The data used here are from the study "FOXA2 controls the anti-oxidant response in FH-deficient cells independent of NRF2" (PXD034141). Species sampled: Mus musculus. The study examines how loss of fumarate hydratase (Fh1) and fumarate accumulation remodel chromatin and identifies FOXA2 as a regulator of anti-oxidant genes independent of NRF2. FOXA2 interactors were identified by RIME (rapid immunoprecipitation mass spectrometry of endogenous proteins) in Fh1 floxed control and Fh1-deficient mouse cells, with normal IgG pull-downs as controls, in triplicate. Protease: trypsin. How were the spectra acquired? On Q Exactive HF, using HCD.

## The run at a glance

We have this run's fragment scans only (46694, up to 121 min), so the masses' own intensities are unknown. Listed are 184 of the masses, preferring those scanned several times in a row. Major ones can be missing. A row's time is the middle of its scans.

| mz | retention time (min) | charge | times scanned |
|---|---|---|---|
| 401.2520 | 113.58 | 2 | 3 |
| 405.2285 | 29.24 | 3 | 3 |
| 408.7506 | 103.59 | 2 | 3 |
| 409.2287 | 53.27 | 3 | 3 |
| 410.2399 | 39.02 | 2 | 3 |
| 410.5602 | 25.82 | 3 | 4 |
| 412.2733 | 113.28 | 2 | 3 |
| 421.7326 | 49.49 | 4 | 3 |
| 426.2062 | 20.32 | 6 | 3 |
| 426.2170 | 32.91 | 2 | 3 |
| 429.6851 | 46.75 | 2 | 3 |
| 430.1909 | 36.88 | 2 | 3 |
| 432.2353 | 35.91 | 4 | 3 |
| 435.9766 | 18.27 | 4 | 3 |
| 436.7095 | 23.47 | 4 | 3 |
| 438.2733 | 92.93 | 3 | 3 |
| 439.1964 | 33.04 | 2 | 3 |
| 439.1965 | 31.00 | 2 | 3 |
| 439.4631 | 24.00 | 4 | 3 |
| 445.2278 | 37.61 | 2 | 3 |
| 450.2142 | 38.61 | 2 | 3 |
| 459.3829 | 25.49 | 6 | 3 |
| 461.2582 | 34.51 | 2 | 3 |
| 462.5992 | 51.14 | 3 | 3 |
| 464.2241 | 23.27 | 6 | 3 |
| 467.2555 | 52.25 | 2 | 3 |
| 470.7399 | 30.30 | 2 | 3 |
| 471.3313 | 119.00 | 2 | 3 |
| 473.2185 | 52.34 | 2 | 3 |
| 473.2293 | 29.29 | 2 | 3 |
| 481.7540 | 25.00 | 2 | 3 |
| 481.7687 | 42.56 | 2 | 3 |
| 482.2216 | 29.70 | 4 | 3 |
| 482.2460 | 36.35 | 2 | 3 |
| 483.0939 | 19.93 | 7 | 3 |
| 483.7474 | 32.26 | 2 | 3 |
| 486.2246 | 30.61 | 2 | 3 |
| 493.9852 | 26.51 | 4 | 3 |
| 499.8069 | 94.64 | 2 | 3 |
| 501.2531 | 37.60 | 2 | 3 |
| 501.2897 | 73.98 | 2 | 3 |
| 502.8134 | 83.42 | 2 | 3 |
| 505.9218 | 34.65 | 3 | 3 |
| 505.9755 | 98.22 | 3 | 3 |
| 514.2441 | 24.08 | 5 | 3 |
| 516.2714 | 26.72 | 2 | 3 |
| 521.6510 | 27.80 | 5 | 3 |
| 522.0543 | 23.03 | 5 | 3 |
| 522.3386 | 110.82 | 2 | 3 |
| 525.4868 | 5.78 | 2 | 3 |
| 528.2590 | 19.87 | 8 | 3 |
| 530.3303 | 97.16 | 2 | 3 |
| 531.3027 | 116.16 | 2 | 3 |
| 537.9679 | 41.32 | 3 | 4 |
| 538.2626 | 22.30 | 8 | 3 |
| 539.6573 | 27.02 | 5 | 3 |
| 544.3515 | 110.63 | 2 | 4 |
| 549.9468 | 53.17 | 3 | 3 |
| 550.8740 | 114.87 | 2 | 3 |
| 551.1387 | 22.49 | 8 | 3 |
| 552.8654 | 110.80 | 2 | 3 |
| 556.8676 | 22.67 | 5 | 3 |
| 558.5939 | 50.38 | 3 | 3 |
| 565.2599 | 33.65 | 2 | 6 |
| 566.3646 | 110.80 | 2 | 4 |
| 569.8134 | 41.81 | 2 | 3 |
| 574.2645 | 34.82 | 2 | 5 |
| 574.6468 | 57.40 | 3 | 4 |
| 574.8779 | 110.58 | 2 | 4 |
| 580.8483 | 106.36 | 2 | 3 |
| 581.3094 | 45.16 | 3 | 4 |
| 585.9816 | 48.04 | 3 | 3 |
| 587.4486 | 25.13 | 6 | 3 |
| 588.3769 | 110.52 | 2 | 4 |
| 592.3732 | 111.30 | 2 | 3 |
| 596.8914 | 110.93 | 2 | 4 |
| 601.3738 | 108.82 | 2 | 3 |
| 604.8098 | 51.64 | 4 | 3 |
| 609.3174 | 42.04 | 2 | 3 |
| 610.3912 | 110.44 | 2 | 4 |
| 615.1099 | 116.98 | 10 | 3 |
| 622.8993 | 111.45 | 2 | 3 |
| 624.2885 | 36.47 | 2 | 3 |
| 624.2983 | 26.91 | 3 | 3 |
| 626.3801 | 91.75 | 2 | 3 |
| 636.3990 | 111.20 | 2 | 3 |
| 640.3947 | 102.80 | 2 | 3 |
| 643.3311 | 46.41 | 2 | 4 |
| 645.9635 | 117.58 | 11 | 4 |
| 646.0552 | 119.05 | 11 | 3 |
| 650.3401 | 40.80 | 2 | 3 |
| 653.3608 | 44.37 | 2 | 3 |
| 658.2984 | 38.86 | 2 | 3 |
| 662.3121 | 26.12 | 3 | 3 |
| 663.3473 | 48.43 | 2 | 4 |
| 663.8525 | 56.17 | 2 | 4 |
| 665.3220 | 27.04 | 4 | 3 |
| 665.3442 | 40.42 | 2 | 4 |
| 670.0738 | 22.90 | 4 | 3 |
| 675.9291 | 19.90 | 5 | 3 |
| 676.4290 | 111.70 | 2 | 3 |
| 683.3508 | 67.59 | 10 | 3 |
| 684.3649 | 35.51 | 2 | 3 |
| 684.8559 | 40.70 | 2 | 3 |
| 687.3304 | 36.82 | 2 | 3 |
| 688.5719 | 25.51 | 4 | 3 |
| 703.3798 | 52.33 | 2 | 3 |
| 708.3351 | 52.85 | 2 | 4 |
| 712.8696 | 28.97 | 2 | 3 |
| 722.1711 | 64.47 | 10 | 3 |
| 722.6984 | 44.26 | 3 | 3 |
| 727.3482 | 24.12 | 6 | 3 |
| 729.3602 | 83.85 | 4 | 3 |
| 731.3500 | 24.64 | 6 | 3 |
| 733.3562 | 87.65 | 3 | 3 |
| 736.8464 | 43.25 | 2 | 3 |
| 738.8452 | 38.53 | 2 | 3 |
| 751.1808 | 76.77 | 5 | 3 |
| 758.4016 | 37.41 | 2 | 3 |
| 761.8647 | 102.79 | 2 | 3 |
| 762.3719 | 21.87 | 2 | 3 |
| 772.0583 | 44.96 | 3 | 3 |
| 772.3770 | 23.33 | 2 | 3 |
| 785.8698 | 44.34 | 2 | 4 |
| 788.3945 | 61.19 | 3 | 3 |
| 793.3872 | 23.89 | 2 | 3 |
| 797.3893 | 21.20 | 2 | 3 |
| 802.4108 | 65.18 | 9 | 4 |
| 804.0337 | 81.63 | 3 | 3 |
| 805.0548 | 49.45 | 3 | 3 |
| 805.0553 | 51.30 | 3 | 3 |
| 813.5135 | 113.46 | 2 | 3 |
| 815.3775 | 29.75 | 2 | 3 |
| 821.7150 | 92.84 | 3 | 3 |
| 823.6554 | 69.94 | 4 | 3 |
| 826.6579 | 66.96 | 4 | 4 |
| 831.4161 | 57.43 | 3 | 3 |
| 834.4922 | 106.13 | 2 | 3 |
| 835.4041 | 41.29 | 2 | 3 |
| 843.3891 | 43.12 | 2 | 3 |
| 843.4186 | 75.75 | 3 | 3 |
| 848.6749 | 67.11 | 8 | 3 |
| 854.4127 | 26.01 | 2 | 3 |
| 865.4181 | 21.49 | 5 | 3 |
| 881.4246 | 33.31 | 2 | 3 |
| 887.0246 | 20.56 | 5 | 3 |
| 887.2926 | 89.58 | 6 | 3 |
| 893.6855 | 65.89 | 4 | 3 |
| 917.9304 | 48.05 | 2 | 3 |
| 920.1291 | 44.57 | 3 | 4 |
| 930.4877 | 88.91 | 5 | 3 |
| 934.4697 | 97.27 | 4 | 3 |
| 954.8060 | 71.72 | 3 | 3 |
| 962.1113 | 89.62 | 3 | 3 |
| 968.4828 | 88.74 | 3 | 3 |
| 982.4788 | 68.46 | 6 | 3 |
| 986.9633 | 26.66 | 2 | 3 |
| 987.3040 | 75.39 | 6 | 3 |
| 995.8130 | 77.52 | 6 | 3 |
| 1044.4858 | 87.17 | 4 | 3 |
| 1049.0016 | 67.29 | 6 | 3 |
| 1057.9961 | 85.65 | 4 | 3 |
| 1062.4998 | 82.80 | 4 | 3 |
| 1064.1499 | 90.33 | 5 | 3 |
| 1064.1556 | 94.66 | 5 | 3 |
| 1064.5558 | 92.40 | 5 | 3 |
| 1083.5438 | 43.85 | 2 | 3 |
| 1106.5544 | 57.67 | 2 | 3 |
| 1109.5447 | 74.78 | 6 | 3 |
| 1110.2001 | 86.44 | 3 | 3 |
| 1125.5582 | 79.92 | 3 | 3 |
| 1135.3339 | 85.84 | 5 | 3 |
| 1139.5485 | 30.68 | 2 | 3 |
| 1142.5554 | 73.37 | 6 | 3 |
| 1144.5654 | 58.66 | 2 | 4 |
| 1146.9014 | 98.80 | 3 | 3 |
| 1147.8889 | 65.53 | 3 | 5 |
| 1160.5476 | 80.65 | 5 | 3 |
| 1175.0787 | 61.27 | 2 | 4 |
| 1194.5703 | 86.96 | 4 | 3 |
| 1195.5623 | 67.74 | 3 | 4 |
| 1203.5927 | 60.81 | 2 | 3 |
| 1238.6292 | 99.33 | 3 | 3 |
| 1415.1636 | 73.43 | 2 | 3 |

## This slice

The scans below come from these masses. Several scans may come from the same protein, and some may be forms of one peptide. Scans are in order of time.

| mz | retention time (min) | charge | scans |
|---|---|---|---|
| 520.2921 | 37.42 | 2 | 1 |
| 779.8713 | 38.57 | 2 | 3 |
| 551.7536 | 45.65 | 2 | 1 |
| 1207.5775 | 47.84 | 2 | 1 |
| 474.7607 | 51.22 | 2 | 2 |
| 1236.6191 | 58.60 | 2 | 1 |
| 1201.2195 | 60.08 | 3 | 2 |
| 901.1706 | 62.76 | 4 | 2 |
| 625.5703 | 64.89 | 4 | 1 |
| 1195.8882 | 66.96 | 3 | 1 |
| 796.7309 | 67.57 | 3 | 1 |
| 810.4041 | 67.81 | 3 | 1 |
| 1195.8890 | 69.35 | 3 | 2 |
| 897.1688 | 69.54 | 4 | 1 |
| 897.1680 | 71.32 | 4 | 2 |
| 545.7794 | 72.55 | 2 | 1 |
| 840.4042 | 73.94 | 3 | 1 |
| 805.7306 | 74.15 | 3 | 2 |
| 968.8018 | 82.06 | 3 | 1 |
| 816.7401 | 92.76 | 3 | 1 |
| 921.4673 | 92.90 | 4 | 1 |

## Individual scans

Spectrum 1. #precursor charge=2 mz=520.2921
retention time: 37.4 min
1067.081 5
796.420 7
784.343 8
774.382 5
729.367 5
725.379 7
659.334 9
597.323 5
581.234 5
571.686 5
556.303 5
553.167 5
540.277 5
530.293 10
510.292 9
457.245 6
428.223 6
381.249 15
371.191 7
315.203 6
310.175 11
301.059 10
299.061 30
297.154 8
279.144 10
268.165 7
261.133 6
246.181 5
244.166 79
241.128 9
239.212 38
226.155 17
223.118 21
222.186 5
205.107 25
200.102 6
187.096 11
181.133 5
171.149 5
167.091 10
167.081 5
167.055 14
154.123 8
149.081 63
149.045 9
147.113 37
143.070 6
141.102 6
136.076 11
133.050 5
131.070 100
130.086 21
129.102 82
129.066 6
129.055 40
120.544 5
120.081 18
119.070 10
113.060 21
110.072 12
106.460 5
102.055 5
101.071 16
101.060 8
Assigned peaks: none
Peptide: unassigned

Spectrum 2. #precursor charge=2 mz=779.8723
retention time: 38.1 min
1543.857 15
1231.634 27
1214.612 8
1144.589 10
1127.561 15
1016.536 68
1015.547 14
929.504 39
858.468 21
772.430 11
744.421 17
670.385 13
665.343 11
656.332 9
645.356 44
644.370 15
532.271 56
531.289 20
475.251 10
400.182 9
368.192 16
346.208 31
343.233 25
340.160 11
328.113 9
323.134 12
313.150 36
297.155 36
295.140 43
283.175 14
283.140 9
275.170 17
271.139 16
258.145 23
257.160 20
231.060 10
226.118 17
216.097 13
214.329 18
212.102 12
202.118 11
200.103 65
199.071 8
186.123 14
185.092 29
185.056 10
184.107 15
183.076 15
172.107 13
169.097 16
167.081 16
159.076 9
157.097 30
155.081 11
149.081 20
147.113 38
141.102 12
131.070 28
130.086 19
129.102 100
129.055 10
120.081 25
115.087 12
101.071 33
Assigned peaks: 101.071 -> imm(Q) | 129.102 -> y1-18 | 130.086 -> y1-17 | 147.113 -> y1 | 231.060 -> b2 | 257.160 -> y2-18 | 258.145 -> y2-17 | 275.170 -> y2 | 295.140 -> internal PSQ-18 | 313.150 -> internal PSQ | 328.113 -> b3 | 346.208 -> y3 | 400.182 -> internal PSQS | 475.251 -> y4 | 532.271 -> y5 | 645.356 -> y6 | 656.332 -> y13-17^2 | 744.421 -> y7 | 858.468 -> y8 | 929.504 -> y9 | 1016.536 -> y10 | 1127.561 -> y11-17 | 1144.589 -> y11 | 1231.634 -> y12
Peptide: DDPSQSANVLGEAQK - secure
Source protein: Immunoglobulin G-binding protein A (spa, P38507, Staphylococcus aureus), a common contaminant

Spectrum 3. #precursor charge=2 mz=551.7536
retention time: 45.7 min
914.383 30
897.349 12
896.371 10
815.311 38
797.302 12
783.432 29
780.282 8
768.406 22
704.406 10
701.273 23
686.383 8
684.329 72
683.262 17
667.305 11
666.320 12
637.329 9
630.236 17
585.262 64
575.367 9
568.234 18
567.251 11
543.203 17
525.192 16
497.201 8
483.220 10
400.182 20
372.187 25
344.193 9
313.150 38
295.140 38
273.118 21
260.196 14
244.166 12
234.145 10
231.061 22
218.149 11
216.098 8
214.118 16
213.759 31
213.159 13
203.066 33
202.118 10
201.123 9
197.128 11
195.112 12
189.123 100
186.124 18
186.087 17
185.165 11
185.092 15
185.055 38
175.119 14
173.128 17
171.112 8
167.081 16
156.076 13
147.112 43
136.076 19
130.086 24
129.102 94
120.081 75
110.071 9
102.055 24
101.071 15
Assigned peaks: 101.071 -> imm(Q) | 171.112 -> y2-18 | 189.123 -> y2 | 203.066 -> a2 | 231.061 -> b2 | 273.118 -> internal SAN | 295.140 -> internal PSQ-18 | 313.150 -> internal PSQ | 372.187 -> internal SANV | 400.182 -> internal PSQS | 525.192 -> b5-18 | 543.203 -> b5 | 585.262 -> internal PSQSAN | 630.236 -> b6 | 683.262 -> b7-18 | 701.273 -> b7 | 797.302 -> b8-18 | 815.311 -> b8 | 896.371 -> b9-18 | 897.349 -> b9-17 | 914.383 -> b9
Peptide: DDPSQSANVLG - secure
Source protein: Immunoglobulin G-binding protein A (spa, P38507, Staphylococcus aureus), a common contaminant

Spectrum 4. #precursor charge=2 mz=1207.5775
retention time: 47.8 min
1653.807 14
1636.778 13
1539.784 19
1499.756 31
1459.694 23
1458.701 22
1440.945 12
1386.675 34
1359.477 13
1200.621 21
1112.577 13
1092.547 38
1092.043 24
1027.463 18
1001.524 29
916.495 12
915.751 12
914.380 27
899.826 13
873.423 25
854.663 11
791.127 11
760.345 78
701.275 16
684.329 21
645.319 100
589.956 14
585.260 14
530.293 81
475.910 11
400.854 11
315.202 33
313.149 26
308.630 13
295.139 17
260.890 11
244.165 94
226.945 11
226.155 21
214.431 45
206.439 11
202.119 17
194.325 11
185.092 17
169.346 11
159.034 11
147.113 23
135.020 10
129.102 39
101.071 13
Assigned peaks: 101.071 -> imm(Q) | 129.102 -> y1-18 | 147.113 -> y1 | 185.092 -> internal PS | 226.155 -> y2-18 | 244.165 -> y2 | 295.139 -> internal PSQ-18 | 313.149 -> internal PSQ | 315.202 -> y3 | 530.293 -> y5 | 585.260 -> internal PSQSAN | 645.319 -> y6 | 701.275 -> b7 | 760.345 -> y7 | 873.423 -> y8 | 914.380 -> b9 | 1001.524 -> y9 | 1027.463 -> b10 | 1092.043 -> y21^2 | 1092.547 -> y21^2+i | 1200.621 -> y11 | 1386.675 -> y13 | 1499.756 -> y14 | 1636.778 -> b16-17 | 1653.807 -> b16
Peptide: DDPSQSANVLGEAQKLN[Deamidated]DSQAPK at M+1 - probable
Source protein: Immunoglobulin G-binding protein A (spa, P38507, Staphylococcus aureus), a common contaminant

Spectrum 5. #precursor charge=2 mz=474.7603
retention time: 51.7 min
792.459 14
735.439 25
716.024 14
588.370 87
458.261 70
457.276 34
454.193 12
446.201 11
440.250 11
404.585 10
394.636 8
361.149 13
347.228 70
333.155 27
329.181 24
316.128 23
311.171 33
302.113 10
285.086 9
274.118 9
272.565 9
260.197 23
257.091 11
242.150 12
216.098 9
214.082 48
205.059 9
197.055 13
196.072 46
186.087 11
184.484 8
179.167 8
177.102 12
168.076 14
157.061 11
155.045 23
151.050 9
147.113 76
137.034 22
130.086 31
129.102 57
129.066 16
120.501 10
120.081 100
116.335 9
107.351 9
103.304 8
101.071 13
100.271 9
Assigned peaks: 101.071 -> imm(Q) | 120.081 -> imm(F) | 129.066 -> a1 | 129.102 -> y1-18 | 130.086 -> y1-17 | 147.113 -> y1 | 157.061 -> b1 | 186.087 -> a2 | 196.072 -> b2-18 | 197.055 -> b2-17 | 214.082 -> b2 | 216.098 -> internal QS | 242.150 -> internal IQ | 260.197 -> y2 | 311.171 -> internal IQS-18 | 329.181 -> internal IQS | 333.155 -> a3 | 347.228 -> y3 | 361.149 -> b3 | 457.276 -> y4-18 | 458.261 -> y4-17 | 588.370 -> y5 | 735.439 -> y6 | 792.459 -> y7
Peptide: [Acetyl]-NGFIQSLK - probable
Source protein: Immunoglobulin G-binding protein A (spa, P38507, Staphylococcus aureus), a common contaminant

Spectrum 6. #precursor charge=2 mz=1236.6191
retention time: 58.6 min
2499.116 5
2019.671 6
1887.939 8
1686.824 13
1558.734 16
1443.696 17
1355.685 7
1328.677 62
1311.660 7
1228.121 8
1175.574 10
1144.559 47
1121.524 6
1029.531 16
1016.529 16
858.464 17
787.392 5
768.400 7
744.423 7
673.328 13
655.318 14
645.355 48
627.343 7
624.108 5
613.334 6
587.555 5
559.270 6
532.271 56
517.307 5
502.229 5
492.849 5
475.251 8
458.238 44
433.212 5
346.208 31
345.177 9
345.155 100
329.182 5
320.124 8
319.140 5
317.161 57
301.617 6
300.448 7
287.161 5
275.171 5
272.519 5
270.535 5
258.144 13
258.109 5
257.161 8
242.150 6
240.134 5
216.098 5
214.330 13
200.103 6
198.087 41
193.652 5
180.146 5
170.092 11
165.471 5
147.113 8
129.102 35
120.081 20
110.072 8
Compared with scan 2, this peptide measures about 913.49 Da heavier. Recurring here: scan 2's y2, y3, y4, y5, y6, y7, y8 and y10. Moved by the same mass: that scan's b2 to 1144.559 (b10 here).
Assigned peaks: 120.081 -> imm(F) | 129.102 -> y1-18 | 147.113 -> y1 | 170.092 -> a2 | 198.087 -> b2 | 200.103 -> internal AQ | 216.098 -> internal QS | 242.150 -> internal IQ | 257.161 -> y2-18 | 258.109 -> internal GEA | 258.144 -> y2-17 | 275.171 -> y2 | 317.161 -> a3 | 329.182 -> y3-17 | 345.155 -> b3 | 346.208 -> y3 | 458.238 -> b4 | 475.251 -> y4 | 532.271 -> y5 | 627.343 -> y6-18 | 645.355 -> y6 | 655.318 -> b6-18 | 673.328 -> b6 | 744.423 -> y7 | 768.400 -> b7-18 | 858.464 -> y8 | 1016.529 -> y10 | 1029.531 -> b9 | 1144.559 -> b10 | 1311.660 -> y13-17 | 1328.677 -> y13 | 1443.696 -> y14 | 1558.734 -> y15 | 1686.824 -> y16
Peptide: [Delta:H(2)C(2)]-NGFIQSLKDDPSQSANVLGEAQK - probable
Source protein: Immunoglobulin G-binding protein A (spa, P38507, Staphylococcus aureus), a common contaminant

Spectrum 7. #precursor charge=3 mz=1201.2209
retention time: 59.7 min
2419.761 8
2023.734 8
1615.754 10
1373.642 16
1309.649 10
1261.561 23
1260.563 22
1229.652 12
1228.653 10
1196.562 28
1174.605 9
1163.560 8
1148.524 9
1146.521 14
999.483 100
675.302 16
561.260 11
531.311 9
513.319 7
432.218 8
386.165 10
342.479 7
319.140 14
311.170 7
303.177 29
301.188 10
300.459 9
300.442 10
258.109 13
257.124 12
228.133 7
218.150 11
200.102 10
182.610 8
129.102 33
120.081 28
Assigned peaks: 120.081 -> imm(F) | 200.102 -> internal AQ | 228.133 -> internal LN | 257.124 -> internal QQ | 258.109 -> b3 | 303.177 -> y2 | 386.165 -> b4 | 432.218 -> y3 | 561.260 -> y4 | 675.302 -> y5 | 999.483 -> y8 | 1146.521 -> y9 | 1196.562 -> y10-64 | 1260.563 -> y10 | 1261.561 -> y10+i | 1309.649 -> y11-64 | 1373.642 -> y11 | 1615.754 -> y13
Peptide: ADAQQ[Deamidated]NKFNKDQQSAFYEILNM[Oxidation]PNLNEEQR at M+1 - outside chance or ADAQQN[Deamidated]KFNKDQQ[Deamidated]SAFYEILNM[Oxidation]PNLNEEQR - outside chance or ADAQQN[Deamidated]KFNKDQ[Deamidated]QSAFYEILNM[Oxidation]PNLNEEQR - outside chance or ADAQQNKFN[Deamidated]KDQQ[Deamidated]SAFYEILNM[Oxidation]PNLNEEQR - outside chance
Source protein: Immunoglobulin G-binding protein A (spa, P38507, Staphylococcus aureus), a common contaminant, if the peptide is right

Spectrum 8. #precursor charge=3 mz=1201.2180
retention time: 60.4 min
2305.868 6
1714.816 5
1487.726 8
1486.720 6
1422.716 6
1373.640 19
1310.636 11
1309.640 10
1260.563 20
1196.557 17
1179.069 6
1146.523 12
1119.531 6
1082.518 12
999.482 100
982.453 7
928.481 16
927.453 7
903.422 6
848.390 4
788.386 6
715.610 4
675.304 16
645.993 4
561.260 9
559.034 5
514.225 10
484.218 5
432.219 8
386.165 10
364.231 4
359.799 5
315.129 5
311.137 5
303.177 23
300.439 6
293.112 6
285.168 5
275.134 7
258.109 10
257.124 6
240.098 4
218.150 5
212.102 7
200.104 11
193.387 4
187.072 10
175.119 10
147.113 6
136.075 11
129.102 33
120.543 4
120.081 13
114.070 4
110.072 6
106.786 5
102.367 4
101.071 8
Assigned peaks: 101.071 -> imm(Q) | 120.081 -> imm(F) | 136.075 -> imm(Y) | 175.119 -> y1 | 187.072 -> b2 | 200.104 -> internal AQ | 212.102 -> internal PN | 240.098 -> b3-18 | 257.124 -> internal QQ | 258.109 -> b3 | 285.168 -> y2-18 | 293.112 -> internal YE | 303.177 -> y2 | 311.137 -> internal FY | 315.129 -> internal DAQ | 386.165 -> b4 | 432.219 -> y3 | 514.225 -> b5 | 561.260 -> y4 | 675.304 -> y5 | 788.386 -> y6 | 903.422 -> b8 | 982.453 -> y8-17 | 999.482 -> y8 | 1082.518 -> y9-64 | 1146.523 -> y9 | 1196.557 -> y10-64 | 1260.563 -> y10 | 1309.640 -> y11-64 | 1310.636 -> y11-64+i | 1373.640 -> y11 | 1486.720 -> y12 | 1487.726 -> y12+i
Peptide: ADAQQNKFN[Deamidated]KDQQSAFYEILNM[Oxidation]PNLNEEQR at M+1 - outside chance or ADAQQNKFN[Deamidated]KDQQ[Deamidated]SAFYEILNM[Oxidation]PNLNEEQR - outside chance or ADAQQNKFN[Deamidated]KDQ[Deamidated]QSAFYEILNM[Oxidation]PNLNEEQR - outside chance or ADAQQNKFNKDQ[Deamidated]Q[Deamidated]SAFYEILNM[Oxidation]PNLNEEQR - outside chance
Source protein: Immunoglobulin G-binding protein A (spa, P38507, Staphylococcus aureus), a common contaminant, if the peptide is right

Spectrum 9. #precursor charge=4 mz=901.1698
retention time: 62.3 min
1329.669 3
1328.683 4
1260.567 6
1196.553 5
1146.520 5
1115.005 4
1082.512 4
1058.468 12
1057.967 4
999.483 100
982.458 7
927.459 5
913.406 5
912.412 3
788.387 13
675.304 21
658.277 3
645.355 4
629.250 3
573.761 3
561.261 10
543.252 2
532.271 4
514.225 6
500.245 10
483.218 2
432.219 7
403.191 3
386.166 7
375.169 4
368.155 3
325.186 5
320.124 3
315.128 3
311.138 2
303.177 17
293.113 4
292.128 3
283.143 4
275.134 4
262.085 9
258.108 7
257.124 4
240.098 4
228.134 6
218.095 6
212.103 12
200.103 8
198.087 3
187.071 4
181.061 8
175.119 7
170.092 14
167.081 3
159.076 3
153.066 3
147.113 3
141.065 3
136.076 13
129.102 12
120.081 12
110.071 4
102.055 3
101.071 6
Assigned peaks: 101.071 -> imm(Q) | 102.055 -> imm(E) | 120.081 -> imm(F) | 136.076 -> imm(Y) | 159.076 -> a2 | 175.119 -> y1 | 187.071 -> b2 | 200.103 -> internal AQ | 212.103 -> internal PN | 228.134 -> internal LN | 240.098 -> b3-18 | 257.124 -> internal QQ | 258.108 -> b3 | 262.085 -> internal NM[Oxidation] | 283.143 -> internal FY-28 | 293.113 -> internal YE | 303.177 -> y2 | 311.138 -> internal FY | 315.128 -> internal DAQ | 325.186 -> internal PNL | 368.155 -> b4-18 | 375.169 -> internal LNM[Oxidation] | 386.166 -> b4 | 432.219 -> y3 | 500.245 -> y8^2 | 514.225 -> b5 | 543.252 -> y4-18 | 561.261 -> y4 | 573.761 -> y9^2 | 629.250 -> b6 | 658.277 -> y5-17 | 675.304 -> y5 | 788.387 -> y6 | 912.412 -> b16^2 | 982.458 -> y8-17 | 999.483 -> y8 | 1058.468 -> b18^2 | 1115.005 -> b19^2 | 1146.520 -> y9 | 1260.567 -> y10
Peptide: ADAQQN[Deamidated]KFN[Deamidated]KDQQSAFYEILNM[Oxidation]PNLNEEQR - uncertain or ADAQQN[Deamidated]KFNKDQQ[Deamidated]SAFYEILNM[Oxidation]PNLNEEQR - outside chance or ADAQQN[Deamidated]KFNKDQ[Deamidated]QSAFYEILNM[Oxidation]PNLNEEQR - outside chance
Localization is not certain.
Source protein: Immunoglobulin G-binding protein A (spa, P38507, Staphylococcus aureus), a common contaminant

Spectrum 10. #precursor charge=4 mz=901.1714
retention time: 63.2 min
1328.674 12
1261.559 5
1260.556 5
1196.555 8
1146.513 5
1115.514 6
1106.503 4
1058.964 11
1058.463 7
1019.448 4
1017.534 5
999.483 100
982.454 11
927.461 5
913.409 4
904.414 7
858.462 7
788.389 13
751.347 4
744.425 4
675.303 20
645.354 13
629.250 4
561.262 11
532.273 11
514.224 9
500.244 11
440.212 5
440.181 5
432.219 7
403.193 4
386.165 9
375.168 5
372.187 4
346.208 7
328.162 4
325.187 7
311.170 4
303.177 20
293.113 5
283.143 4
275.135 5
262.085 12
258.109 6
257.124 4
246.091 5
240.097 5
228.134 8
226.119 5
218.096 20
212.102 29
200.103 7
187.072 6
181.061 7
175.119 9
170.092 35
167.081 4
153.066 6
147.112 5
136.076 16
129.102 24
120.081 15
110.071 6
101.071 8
Assigned peaks: 101.071 -> imm(Q) | 120.081 -> imm(F) | 136.076 -> imm(Y) | 175.119 -> y1 | 187.072 -> b2 | 200.103 -> internal AQ | 212.102 -> internal PN | 228.134 -> internal LN | 240.097 -> b3-18 | 257.124 -> internal QQ | 258.109 -> b3 | 262.085 -> internal NM[Oxidation] | 293.113 -> internal YE | 303.177 -> y2 | 325.187 -> internal PNL | 328.162 -> internal AQQ | 372.187 -> internal QN[Deamidated]K | 375.168 -> internal LNM[Oxidation] | 386.165 -> b4 | 432.219 -> y3 | 440.181 -> internal FYE | 500.244 -> y8^2 | 514.224 -> b5 | 561.262 -> y4 | 629.250 -> b6 | 675.303 -> y5 | 788.389 -> y6 | 904.414 -> b8 | 982.454 -> y8-17 | 999.483 -> y8 | 1019.448 -> b9 | 1058.463 -> b18^2 | 1058.964 -> b18^2+i | 1115.514 -> y27^3 | 1146.513 -> y9 | 1196.555 -> y10-64 | 1260.556 -> y10 | 1261.559 -> y10+i
Peptide: ADAQQN[Deamidated]KFN[Deamidated]KDQQSAFYEILNM[Oxidation]PNLNEEQR - uncertain or ADAQQN[Deamidated]KFNKDQQSAFYEILNM[Oxidation]PNLNEEQR at M+1 - outside chance or ADAQQN[Deamidated]KFNKDQQ[Deamidated]SAFYEILNM[Oxidation]PNLNEEQR - outside chance or ADAQQN[Deamidated]KFNKDQ[Deamidated]QSAFYEILNM[Oxidation]PNLNEEQR - outside chance
Source protein: Immunoglobulin G-binding protein A (spa, P38507, Staphylococcus aureus), a common contaminant

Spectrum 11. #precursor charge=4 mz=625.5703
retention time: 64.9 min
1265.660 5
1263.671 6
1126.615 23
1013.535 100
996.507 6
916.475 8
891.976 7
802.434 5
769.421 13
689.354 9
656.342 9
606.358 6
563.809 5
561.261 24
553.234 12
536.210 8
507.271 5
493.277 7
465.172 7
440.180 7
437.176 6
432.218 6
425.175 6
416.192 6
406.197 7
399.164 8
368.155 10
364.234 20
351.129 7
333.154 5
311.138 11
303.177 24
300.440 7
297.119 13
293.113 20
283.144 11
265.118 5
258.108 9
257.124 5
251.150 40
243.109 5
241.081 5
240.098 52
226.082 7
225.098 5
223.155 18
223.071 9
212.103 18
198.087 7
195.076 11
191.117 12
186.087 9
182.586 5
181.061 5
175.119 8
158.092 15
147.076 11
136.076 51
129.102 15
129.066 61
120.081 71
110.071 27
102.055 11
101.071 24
Assigned peaks: 101.071 -> imm(Q) | 102.055 -> a1 | 110.071 -> imm(H) | 120.081 -> imm(F) | 136.076 -> imm(Y) | 158.092 -> y1-17 | 175.119 -> y1 | 186.087 -> internal NA | 212.103 -> internal PN | 223.155 -> internal LH-28 | 240.098 -> b2-18 | 241.081 -> b2-17 | 243.109 -> internal QN | 251.150 -> internal LH | 257.124 -> internal QQ | 258.108 -> b2 | 265.118 -> internal YE-28 | 283.144 -> internal FY-28 | 293.113 -> internal YE | 303.177 -> y2 | 311.138 -> internal FY | 333.154 -> internal NAF | 364.234 -> internal ILH | 368.155 -> b3-18 | 406.197 -> internal YEI | 432.218 -> y3 | 440.180 -> internal FYE | 493.277 -> internal EILH | 507.271 -> y8^2 | 553.234 -> b5-18 | 561.261 -> y4 | 563.809 -> y9^2 | 689.354 -> y5 | 802.434 -> y6 | 916.475 -> y7 | 996.507 -> y8-17 | 1013.535 -> y8 | 1126.615 -> y9 | 1263.671 -> y10
Peptide: EQQNAFYEILHLPNLKEEQR - favoured

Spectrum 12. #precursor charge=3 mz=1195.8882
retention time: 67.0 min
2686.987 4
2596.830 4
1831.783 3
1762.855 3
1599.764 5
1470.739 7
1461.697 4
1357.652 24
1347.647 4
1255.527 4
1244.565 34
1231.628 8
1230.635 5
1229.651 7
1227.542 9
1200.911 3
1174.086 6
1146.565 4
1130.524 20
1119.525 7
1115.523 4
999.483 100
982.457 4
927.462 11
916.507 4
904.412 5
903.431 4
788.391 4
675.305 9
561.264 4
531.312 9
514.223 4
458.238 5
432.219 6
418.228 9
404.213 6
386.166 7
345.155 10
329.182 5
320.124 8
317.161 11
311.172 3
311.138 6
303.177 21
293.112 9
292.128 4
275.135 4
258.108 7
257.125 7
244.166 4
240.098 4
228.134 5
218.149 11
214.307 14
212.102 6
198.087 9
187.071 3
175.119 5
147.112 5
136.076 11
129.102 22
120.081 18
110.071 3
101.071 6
Assigned peaks: 101.071 -> imm(Q) | 120.081 -> imm(F) | 136.076 -> imm(Y) | 175.119 -> y1 | 187.071 -> b2 | 212.102 -> internal PN | 228.134 -> internal LN | 240.098 -> b3-18 | 257.125 -> internal QQ | 258.108 -> b3 | 293.112 -> internal YE | 303.177 -> y2 | 311.138 -> internal FY | 386.166 -> b4 | 432.219 -> y3 | 514.223 -> b5 | 561.264 -> y4 | 675.305 -> y5 | 788.391 -> y6 | 904.412 -> b8 | 982.457 -> y8-17 | 999.483 -> y8 | 1130.524 -> y9 | 1227.542 -> y10-17 | 1244.565 -> y10 | 1357.652 -> y11 | 1470.739 -> y12 | 1599.764 -> y13 | 1762.855 -> y14
Peptide: ADAQQN[Deamidated]KFNKDQQ[Deamidated]SAFYEILNMPNLNEEQR - outside chance or ADAQQN[Deamidated]KFNKDQ[Deamidated]QSAFYEILNMPNLNEEQR - outside chance or ADAQQNKFN[Deamidated]KDQQ[Deamidated]SAFYEILNMPNLNEEQR - outside chance or ADAQQNKFN[Deamidated]KDQ[Deamidated]QSAFYEILNMPNLNEEQR - outside chance
Localization is not certain.
Source protein: Immunoglobulin G-binding protein A (spa, P38507, Staphylococcus aureus), a common contaminant, if the peptide is right

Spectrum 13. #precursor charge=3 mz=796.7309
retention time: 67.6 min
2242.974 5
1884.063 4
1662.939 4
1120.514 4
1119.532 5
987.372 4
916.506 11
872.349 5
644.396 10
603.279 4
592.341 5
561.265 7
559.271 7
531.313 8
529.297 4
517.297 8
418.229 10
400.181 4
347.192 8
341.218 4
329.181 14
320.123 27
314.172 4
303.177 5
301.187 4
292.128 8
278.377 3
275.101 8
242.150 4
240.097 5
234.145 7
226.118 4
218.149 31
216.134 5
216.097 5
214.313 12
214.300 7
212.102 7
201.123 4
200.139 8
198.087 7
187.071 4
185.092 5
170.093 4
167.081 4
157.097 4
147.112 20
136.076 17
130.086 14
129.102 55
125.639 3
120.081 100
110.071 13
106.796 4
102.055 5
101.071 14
Assigned peaks: 101.071 -> imm(Q) | 102.055 -> imm(E) | 110.071 -> imm(H) | 129.102 -> y1-18 | 130.086 -> y1-17 | 136.076 -> imm(Y) | 147.112 -> y1 | 185.092 -> b2-18 | 200.139 -> y2-18 | 201.123 -> y2-17 | 218.149 -> y2 | 314.172 -> internal IAE | 329.181 -> y3-18 | 347.192 -> y3 | 418.229 -> y4 | 531.313 -> y5 | 644.396 -> y6
Peptide: TTLQQDPSAHVYWESLIAEAK at M+1 - favoured or TTLQQ[Deamidated]DPSAHVYWESLIAEAK - outside chance or TTLQ[Deamidated]QDPSAHVYWESLIAEAK - outside chance
Deamidation and a 13C precursor both add about 1 Da.
Source protein: Interferon 1ha3 (If1ha3, A0A7R8C3K6)

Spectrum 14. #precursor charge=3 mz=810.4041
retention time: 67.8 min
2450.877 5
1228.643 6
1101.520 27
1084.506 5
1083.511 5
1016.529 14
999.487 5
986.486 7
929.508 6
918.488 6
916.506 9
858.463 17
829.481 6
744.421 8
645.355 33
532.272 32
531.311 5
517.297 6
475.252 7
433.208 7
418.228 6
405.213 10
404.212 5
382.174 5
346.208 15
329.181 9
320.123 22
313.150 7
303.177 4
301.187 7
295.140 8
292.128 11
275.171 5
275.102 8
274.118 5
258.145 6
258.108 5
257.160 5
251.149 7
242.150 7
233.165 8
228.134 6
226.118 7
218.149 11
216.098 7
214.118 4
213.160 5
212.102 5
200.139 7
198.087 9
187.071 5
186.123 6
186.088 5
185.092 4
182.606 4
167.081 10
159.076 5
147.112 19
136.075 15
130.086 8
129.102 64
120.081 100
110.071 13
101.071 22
Against scan 6, this peptide measures about 43.03 Da lighter. Recurring here: that scan's y2, y3, y4, y5, y6, y7, y8 and y10. Shifted by that mass: that scan's b9 to 986.486, b10 to 1101.520.
Assigned peaks: 101.071 -> imm(Q) | 120.081 -> imm(F) | 129.102 -> y1-18 | 130.086 -> y1-17 | 147.112 -> y1 | 159.076 -> internal SA | 167.081 -> internal PS-18 | 185.092 -> internal PS | 186.088 -> internal AN | 186.123 -> internal NV-28 | 187.071 -> internal GE | 198.087 -> internal SQ-18 | 213.160 -> internal VL | 214.118 -> internal NV | 216.098 -> internal SQ | 257.160 -> y2-18 | 258.108 -> internal GEA | 258.145 -> y2-17 | 275.171 -> y2 | 295.140 -> internal PSQ-18 | 313.150 -> internal PSQ | 329.181 -> y3-17 | 346.208 -> y3 | 475.252 -> y4 | 532.272 -> y5 | 645.355 -> y6 | 744.421 -> y7 | 858.463 -> y8 | 929.508 -> y9 | 986.486 -> b9 | 999.487 -> y19^2 | 1016.529 -> y10 | 1083.511 -> b10-18 | 1084.506 -> b10-17 | 1101.520 -> b10
Peptide: NGFIQ[Ammonia-loss]SLKDDPSQSANVLGEAQK - uncertain or N[Ammonia-loss]GFIQSLKDDPSQSANVLGEAQK - outside chance
Localization is not certain.
Source protein: Immunoglobulin G-binding protein A (spa, P38507, Staphylococcus aureus), a common contaminant, if the peptide is right

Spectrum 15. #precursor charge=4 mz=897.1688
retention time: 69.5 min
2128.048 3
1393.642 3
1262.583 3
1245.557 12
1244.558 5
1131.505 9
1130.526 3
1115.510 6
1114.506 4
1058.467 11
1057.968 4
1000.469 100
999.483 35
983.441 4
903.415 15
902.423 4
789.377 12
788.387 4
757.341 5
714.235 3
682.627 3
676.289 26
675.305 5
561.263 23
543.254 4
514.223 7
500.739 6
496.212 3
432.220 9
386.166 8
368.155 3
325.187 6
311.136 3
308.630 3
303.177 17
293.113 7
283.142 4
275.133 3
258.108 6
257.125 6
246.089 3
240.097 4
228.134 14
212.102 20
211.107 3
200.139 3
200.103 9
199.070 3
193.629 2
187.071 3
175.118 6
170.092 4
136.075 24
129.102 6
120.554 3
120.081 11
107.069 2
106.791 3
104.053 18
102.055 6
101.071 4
Assigned peaks: 101.071 -> imm(Q) | 102.055 -> imm(E) | 104.053 -> imm(M) | 120.081 -> imm(F) | 136.075 -> imm(Y) | 175.118 -> y1 | 187.071 -> b2 | 200.103 -> internal AQ | 200.139 -> internal LN-28 | 212.102 -> internal PN | 228.134 -> internal LN | 240.097 -> b3-18 | 246.089 -> internal NM | 257.125 -> internal QQ | 258.108 -> b3 | 283.142 -> internal FY-28 | 293.113 -> internal YE | 303.177 -> y2 | 311.136 -> internal FY | 325.187 -> internal PNL | 368.155 -> b4-18 | 386.166 -> b4 | 432.220 -> y3 | 496.212 -> b5-18 | 500.739 -> y8^2 | 514.223 -> b5 | 543.254 -> y4-18 | 561.263 -> y4 | 676.289 -> y5 | 757.341 -> b7 | 789.377 -> y6 | 903.415 -> y7 | 983.441 -> y8-17 | 1000.469 -> y8 | 1057.968 -> b18^2 | 1114.506 -> b19^2 | 1131.505 -> y9 | 1244.558 -> b11-17 | 1245.557 -> y10
Peptide: ADAQQN[Deamidated]KFNKDQQSAFYEILNMPNLN[Deamidated]EEQR - outside chance or ADAQQN[Deamidated]KFNKDQQSAFYEILNMPN[Deamidated]LNEEQR - outside chance or ADAQQNKFN[Deamidated]KDQQSAFYEILNMPNLN[Deamidated]EEQR - outside chance or ADAQQNKFN[Deamidated]KDQQSAFYEILNMPN[Deamidated]LNEEQR - outside chance
Localization is not certain.
Source protein: Immunoglobulin G-binding protein A (spa, P38507, Staphylococcus aureus), a common contaminant, if the peptide is right

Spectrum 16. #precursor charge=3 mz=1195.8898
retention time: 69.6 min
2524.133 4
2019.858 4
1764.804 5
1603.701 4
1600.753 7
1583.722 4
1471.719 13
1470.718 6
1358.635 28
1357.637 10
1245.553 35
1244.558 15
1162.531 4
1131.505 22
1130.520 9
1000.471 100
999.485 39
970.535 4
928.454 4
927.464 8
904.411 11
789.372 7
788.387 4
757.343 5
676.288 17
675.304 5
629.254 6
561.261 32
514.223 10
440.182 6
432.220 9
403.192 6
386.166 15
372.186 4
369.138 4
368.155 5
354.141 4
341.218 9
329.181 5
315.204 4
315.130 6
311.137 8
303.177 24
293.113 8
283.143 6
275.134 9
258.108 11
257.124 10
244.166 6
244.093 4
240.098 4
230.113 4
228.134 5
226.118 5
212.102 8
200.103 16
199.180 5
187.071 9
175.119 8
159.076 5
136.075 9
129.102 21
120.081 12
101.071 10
Assigned peaks: 101.071 -> imm(Q) | 120.081 -> imm(F) | 136.075 -> imm(Y) | 159.076 -> a2 | 175.119 -> y1 | 187.071 -> b2 | 200.103 -> internal AQ | 212.102 -> internal PN | 228.134 -> internal LN | 230.113 -> a3 | 240.098 -> b3-18 | 244.093 -> internal QN[Deamidated] | 257.124 -> internal QQ | 258.108 -> b3 | 283.143 -> internal FY-28 | 293.113 -> internal YE | 303.177 -> y2 | 311.137 -> internal FY | 315.130 -> internal DAQ | 341.218 -> internal ILN | 368.155 -> b4-18 | 369.138 -> b4-17 | 372.186 -> internal QN[Deamidated]K | 386.166 -> b4 | 432.220 -> y3 | 440.182 -> internal FYE | 514.223 -> b5 | 561.261 -> y4 | 629.254 -> b6 | 676.288 -> y5 | 757.343 -> b7 | 789.372 -> y6 | 904.411 -> b8 | 1000.471 -> y8 | 1131.505 -> y9 | 1244.558 -> b11-17 | 1245.553 -> y10 | 1358.635 -> y11 | 1471.719 -> y12 | 1583.722 -> y13-17 | 1600.753 -> y13
Peptide: ADAQQN[Deamidated]KFNKDQQSAFYEILNMPNLN[Deamidated]EEQR - probable
Source protein: Immunoglobulin G-binding protein A (spa, P38507, Staphylococcus aureus), a common contaminant

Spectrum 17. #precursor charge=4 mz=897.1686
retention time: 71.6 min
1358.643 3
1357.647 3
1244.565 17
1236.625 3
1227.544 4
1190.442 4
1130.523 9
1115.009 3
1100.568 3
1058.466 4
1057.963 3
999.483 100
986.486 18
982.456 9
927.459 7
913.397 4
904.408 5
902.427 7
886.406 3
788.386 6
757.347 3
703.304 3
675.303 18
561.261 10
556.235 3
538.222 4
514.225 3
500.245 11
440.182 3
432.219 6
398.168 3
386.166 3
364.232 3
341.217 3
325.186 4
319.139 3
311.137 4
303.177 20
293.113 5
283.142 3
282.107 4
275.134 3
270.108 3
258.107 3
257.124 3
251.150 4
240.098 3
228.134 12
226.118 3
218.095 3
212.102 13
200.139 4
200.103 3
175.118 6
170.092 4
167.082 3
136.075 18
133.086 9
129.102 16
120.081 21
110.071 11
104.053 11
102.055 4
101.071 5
Assigned peaks: 101.071 -> imm(Q) | 102.055 -> imm(E) | 104.053 -> imm(M) | 120.081 -> imm(F) | 136.075 -> imm(Y) | 175.118 -> y1 | 200.103 -> internal AQ | 200.139 -> internal LN-28 | 212.102 -> internal PN | 228.134 -> internal LN | 240.098 -> b3-18 | 257.124 -> internal QQ | 258.107 -> b3 | 283.142 -> internal FY-28 | 293.113 -> internal YE | 303.177 -> y2 | 311.137 -> internal FY | 325.186 -> internal PNL | 341.217 -> internal ILN | 386.166 -> b4 | 432.219 -> y3 | 440.182 -> internal FYE | 500.245 -> y8^2 | 514.225 -> b5 | 561.261 -> y4 | 675.303 -> y5 | 757.347 -> b7 | 788.386 -> y6 | 886.406 -> b8-18 | 902.427 -> y7 | 904.408 -> b8 | 982.456 -> y8-17 | 999.483 -> y8 | 1058.466 -> b18^2 | 1115.009 -> b19^2 | 1130.523 -> y9 | 1227.544 -> y10-17 | 1244.565 -> y10 | 1357.647 -> y11 | 1358.643 -> y11+i
Peptide: ADAQQN[Deamidated]KFN[Deamidated]KDQQSAFYEILNMPNLNEEQR - uncertain or ADAQQN[Deamidated]KFNKDQQ[Deamidated]SAFYEILNMPNLNEEQR - outside chance or ADAQQN[Deamidated]KFNKDQ[Deamidated]QSAFYEILNMPNLNEEQR - outside chance
Localization is not certain.
Source protein: Immunoglobulin G-binding protein A (spa, P38507, Staphylococcus aureus), a common contaminant

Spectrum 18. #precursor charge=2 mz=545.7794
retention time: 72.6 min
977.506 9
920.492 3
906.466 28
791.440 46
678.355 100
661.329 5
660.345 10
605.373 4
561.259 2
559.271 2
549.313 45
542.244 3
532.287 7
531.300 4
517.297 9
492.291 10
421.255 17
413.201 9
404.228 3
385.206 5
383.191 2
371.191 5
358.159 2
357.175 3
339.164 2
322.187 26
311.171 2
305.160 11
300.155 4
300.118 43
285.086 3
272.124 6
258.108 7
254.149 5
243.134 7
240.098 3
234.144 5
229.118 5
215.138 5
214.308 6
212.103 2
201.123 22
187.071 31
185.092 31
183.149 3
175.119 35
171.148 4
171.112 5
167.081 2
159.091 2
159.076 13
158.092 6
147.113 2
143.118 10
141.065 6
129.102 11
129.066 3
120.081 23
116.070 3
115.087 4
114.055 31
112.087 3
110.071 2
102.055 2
Assigned peaks: 102.055 -> imm(E) | 112.087 -> imm(R-17) | 114.055 -> b1 | 120.081 -> imm(F) | 158.092 -> y1-17 | 159.076 -> internal AD-28 | 167.081 -> b2-18 | 175.119 -> y1 | 185.092 -> b2 | 187.071 -> internal AD | 201.123 -> internal DI-28 | 215.138 -> internal IE-28 | 229.118 -> internal DI | 240.098 -> internal EQ-18 | 243.134 -> internal IE | 258.108 -> internal EQ | 272.124 -> a3 | 300.118 -> b3 | 300.155 -> internal ADI | 305.160 -> y2-17 | 322.187 -> y2 | 339.164 -> internal EQV-18 | 357.175 -> internal EQV | 358.159 -> internal DIE | 371.191 -> internal IEQ | 385.206 -> a4 | 404.228 -> y3-17 | 413.201 -> b4 | 421.255 -> y3 | 531.300 -> y4-18 | 532.287 -> y4-17 | 542.244 -> b5 | 549.313 -> y4 | 660.345 -> y5-18 | 661.329 -> y5-17 | 678.355 -> y5 | 791.440 -> y6 | 906.466 -> y7 | 977.506 -> y8
Peptide: [Acetyl]-AADIEQVFR - secure
Source protein: Protein SON (Son, Q9QX47)

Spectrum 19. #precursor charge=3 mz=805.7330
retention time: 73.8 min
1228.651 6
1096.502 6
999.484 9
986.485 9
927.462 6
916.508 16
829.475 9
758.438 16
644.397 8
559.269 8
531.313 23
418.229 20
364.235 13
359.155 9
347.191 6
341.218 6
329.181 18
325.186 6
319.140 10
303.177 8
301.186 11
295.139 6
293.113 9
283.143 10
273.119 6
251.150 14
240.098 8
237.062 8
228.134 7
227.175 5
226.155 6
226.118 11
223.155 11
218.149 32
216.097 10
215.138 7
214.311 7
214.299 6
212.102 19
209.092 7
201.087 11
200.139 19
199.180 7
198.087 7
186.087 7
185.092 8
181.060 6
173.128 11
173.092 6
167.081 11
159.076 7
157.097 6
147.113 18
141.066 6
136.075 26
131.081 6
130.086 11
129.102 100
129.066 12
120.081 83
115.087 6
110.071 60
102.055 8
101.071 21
Assigned peaks: 101.071 -> imm(Q) | 102.055 -> imm(E) | 110.071 -> imm(H) | 129.102 -> y1-18 | 130.086 -> y1-17 | 136.075 -> imm(Y) | 147.113 -> y1 | 185.092 -> b2-18 | 200.139 -> y2-18 | 218.149 -> y2 | 329.181 -> y3-18 | 347.191 -> y3 | 418.229 -> y4 | 531.313 -> y5 | 644.397 -> y6 | 999.484 -> b17^2
Peptide: TTLQQDPSAHVYWES[Formyl]LIAEAK - outside chance or TTLQQDPS[Formyl]AHVYWESLIAEAK - outside chance
Localization is not certain.
Source protein: Interferon 1ha3 (If1ha3, A0A7R8C3K6), if the peptide is right

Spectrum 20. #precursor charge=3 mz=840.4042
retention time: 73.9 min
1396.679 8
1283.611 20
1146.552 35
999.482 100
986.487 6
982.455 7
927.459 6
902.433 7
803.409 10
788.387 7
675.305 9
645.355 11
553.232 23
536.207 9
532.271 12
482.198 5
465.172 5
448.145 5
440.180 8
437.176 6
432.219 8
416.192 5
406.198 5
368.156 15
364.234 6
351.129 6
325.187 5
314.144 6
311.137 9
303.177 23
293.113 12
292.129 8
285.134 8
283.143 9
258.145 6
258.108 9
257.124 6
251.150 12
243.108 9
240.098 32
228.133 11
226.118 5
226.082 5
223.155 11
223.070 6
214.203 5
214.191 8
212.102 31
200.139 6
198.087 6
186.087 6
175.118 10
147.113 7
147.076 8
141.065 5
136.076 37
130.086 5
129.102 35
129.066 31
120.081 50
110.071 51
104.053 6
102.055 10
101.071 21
Assigned peaks: 101.071 -> imm(Q) | 102.055 -> a1 | 110.071 -> imm(H) | 120.081 -> imm(F) | 136.076 -> imm(Y) | 175.118 -> y1 | 186.087 -> internal NA | 200.139 -> internal NL-28 | 212.102 -> internal PN | 223.155 -> internal LH-28 | 228.133 -> internal NL | 240.098 -> b2-18 | 243.108 -> internal QN | 251.150 -> internal LH | 257.124 -> internal QQ | 258.108 -> b2 | 283.143 -> internal FY-28 | 285.134 -> internal HF | 293.113 -> internal YE | 303.177 -> y2 | 311.137 -> internal FY | 314.144 -> internal QNA | 325.187 -> internal PNL | 364.234 -> internal ILH | 368.156 -> b3-18 | 406.198 -> internal YEI | 432.219 -> y3 | 440.180 -> internal FYE | 482.198 -> b4-18 | 553.232 -> b5-18 | 675.305 -> y5 | 788.387 -> y6 | 902.433 -> y7 | 982.455 -> y8-17 | 999.482 -> y8 | 1146.552 -> y9 | 1283.611 -> y10
Peptide: EQQNAFYEILHFPNLNEEQR - favoured

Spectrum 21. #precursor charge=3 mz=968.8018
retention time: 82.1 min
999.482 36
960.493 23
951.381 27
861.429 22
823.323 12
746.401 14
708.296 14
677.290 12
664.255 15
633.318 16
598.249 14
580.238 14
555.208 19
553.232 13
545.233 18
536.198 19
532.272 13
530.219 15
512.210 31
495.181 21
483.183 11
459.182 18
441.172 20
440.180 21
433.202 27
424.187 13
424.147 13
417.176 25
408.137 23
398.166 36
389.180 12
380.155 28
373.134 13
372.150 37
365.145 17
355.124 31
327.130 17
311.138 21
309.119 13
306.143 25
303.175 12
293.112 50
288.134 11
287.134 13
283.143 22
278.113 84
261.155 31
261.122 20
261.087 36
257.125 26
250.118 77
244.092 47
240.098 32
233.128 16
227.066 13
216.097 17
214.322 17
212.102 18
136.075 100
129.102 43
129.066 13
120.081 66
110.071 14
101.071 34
Assigned peaks: 101.071 -> imm(Q) | 129.102 -> y1-18 | 136.075 -> imm(Y) | 250.118 -> a2 | 261.087 -> b2-17 | 261.155 -> y2 | 278.113 -> b2 | 365.145 -> b3 | 424.187 -> internal PYY | 433.202 -> y4 | 441.172 -> internal YYN | 532.272 -> y5 | 633.318 -> y6 | 746.401 -> y7 | 861.429 -> y8 | 960.493 -> y9
Peptide: NYSPYYNTIDDLKDQIVDLTVGN[Deamidated]NK at M+1 - favoured or NYSPYYN[Deamidated]TIDDLKDQIVDLTVGN[Deamidated]NK - outside chance
Source protein: Keratin, type I cytoskeletal 9 (KRT9, P35527, Homo sapiens) (or a close relative), a common contaminant

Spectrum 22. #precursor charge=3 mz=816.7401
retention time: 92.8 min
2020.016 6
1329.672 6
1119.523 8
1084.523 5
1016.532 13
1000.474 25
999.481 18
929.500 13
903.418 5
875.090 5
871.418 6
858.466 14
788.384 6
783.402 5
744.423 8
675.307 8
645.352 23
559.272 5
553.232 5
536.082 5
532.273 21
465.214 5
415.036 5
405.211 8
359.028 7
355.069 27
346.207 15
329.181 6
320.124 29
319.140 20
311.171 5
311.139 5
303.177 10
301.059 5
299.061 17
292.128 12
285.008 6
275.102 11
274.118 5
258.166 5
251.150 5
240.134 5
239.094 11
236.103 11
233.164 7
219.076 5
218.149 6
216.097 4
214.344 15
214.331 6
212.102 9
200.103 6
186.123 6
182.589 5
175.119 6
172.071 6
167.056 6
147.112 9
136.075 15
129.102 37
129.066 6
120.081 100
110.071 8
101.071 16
Assigned peaks: 101.071 -> imm(Q) | 120.081 -> imm(F) | 129.102 -> y1-18 | 147.112 -> y1 | 172.071 -> b2 | 319.140 -> b3 | 329.181 -> y3-17 | 346.207 -> y3 | 532.273 -> y5 | 645.352 -> y6 | 744.423 -> y7 | 858.466 -> y8 | 929.500 -> y9 | 999.481 -> y19-18^2 | 1016.532 -> y10 | 1119.523 -> b10
Peptide: NGFIQ[Deamidated]SLKDDPSQSANVLGEAQK at M+1 - favoured or NGFIQSLKDDPSQ[Deamidated]SANVLGEAQK at M+1 - outside chance
Source protein: Immunoglobulin G-binding protein A (spa, P38507, Staphylococcus aureus), a common contaminant, if the peptide is right

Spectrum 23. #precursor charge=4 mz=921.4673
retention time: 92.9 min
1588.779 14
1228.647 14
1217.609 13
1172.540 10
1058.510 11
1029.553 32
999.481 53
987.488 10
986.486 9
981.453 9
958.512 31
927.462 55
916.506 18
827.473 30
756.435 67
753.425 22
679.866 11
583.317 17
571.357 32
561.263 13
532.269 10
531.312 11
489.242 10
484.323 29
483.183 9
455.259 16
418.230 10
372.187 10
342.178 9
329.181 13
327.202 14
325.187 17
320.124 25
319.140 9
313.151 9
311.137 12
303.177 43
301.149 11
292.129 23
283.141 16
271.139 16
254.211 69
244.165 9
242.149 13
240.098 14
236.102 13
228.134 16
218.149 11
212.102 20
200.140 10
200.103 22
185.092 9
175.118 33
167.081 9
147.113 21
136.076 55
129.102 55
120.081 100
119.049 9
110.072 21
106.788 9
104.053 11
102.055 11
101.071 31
Assigned peaks: 101.071 -> imm(Q) | 104.053 -> imm(M) | 175.118 -> y1 | 200.103 -> b2 | 242.149 -> internal AAV | 271.139 -> b3 | 301.149 -> internal AASA | 313.151 -> internal QSP | 327.202 -> internal ALAA | 342.178 -> b4 | 372.187 -> internal VQSG | 455.259 -> b5 | 484.323 -> y4 | 571.357 -> y5 | 583.317 -> b6 | 753.425 -> b8 | 756.435 -> y7 | 827.473 -> y8 | 958.512 -> y9 | 1029.553 -> y10 | 1217.609 -> y12
Peptide: AQAALQAVN[Deamidated]SVQSGN[Deamidated]LALAASAAAVDAGMAMAGQSPVLR - outside chance or AQAALQAVN[Deamidated]SVQSGNLALAASAAAVDAGMAMAGQSPVLR at M+1 - outside chance or AQAALQAVNSVQ[Deamidated]SGN[Deamidated]LALAASAAAVDAGMAMAGQSPVLR - outside chance or AQAALQAVN[Deamidated]SVQ[Deamidated]SGNLALAASAAAVDAGMAMAGQSPVLR - outside chance
Source protein: Polypyrimidine tract-binding protein 1 (Ptbp1, P17225), if the peptide is right

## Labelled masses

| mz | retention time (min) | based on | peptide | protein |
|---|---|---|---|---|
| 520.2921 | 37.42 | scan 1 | not assigned | - |
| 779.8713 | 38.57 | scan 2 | DDPSQSANVLGEAQK | spa of Staphylococcus aureus, a contaminant |
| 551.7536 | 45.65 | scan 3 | DDPSQSANVLG | spa of Staphylococcus aureus, a contaminant |
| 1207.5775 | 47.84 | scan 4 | DDPSQSANVLGEAQKLN[Deamidated]DSQAPK at M+1 | spa of Staphylococcus aureus, a contaminant |
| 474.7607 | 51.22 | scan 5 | [Acetyl]-NGFIQSLK | spa of Staphylococcus aureus, a contaminant |
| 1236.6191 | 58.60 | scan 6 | [Delta:H(2)C(2)]-NGFIQSLKDDPSQSANVLGEAQK | spa of Staphylococcus aureus, a contaminant |
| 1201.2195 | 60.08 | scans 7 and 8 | ADAQQNKFN[Deamidated]KDQQSAFYEILNM[Oxidation]PNLNEEQR at M+1 (only a guess) | spa of Staphylococcus aureus, a contaminant, if the peptide is right |
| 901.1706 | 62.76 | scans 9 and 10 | ADAQQN[Deamidated]KFN[Deamidated]KDQQSAFYEILNM[Oxidation]PNLNEEQR (site uncertain) | spa of Staphylococcus aureus, a contaminant |
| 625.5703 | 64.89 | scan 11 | EQQNAFYEILHLPNLKEEQR (uncertain) | - |
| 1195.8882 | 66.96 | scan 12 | ADAQQN[Deamidated]KFNKDQQ[Deamidated]SAFYEILNMPNLNEEQR (only a guess) | spa of Staphylococcus aureus, a contaminant, if the peptide is right |
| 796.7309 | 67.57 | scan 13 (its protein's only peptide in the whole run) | TTLQQDPSAHVYWESLIAEAK at M+1 (uncertain) | If1ha3 (rests on one peptide) |
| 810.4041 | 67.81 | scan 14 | NGFIQ[Ammonia-loss]SLKDDPSQSANVLGEAQK (uncertain) | spa of Staphylococcus aureus, a contaminant, if the peptide is right |
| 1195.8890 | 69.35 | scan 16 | ADAQQN[Deamidated]KFNKDQQSAFYEILNMPNLN[Deamidated]EEQR | spa of Staphylococcus aureus, a contaminant |
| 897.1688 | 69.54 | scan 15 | ADAQQN[Deamidated]KFNKDQQSAFYEILNMPNLN[Deamidated]EEQR (only a guess) | spa of Staphylococcus aureus, a contaminant, if the peptide is right |
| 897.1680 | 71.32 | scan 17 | ADAQQN[Deamidated]KFN[Deamidated]KDQQSAFYEILNMPNLNEEQR (site uncertain) | spa of Staphylococcus aureus, a contaminant |
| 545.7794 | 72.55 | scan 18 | [Acetyl]-AADIEQVFR | Son |
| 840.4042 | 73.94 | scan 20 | EQQNAFYEILHFPNLNEEQR (uncertain) | - |
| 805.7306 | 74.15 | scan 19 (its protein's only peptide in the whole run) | TTLQQDPSAHVYWES[Formyl]LIAEAK (only a guess) | If1ha3, if the peptide is right (rests on one peptide) |
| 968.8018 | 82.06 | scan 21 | NYSPYYNTIDDLKDQIVDLTVGN[Deamidated]NK at M+1 (modification uncertain) | KRT9 of Homo sapiens (or a close relative), a contaminant |
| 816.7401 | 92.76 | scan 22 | NGFIQ[Deamidated]SLKDDPSQSANVLGEAQK at M+1 (uncertain) | spa of Staphylococcus aureus, a contaminant, if the peptide is right |
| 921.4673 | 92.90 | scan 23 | AQAALQAVN[Deamidated]SVQSGN[Deamidated]LALAASAAAVDAGMAMAGQSPVLR (only a guess) | Ptbp1, if the peptide is right |

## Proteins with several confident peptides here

- Scans 2, 3, 4, 5, 6, 9, 10, 16 and 17: 6 peptides of Immunoglobulin G-binding protein A (spa, P38507, Staphylococcus aureus), a common contaminant. These scans cover residues 62-122 of its 508 residues. Scans 7, 8, 12, 14, 15 and 22 may belong here too.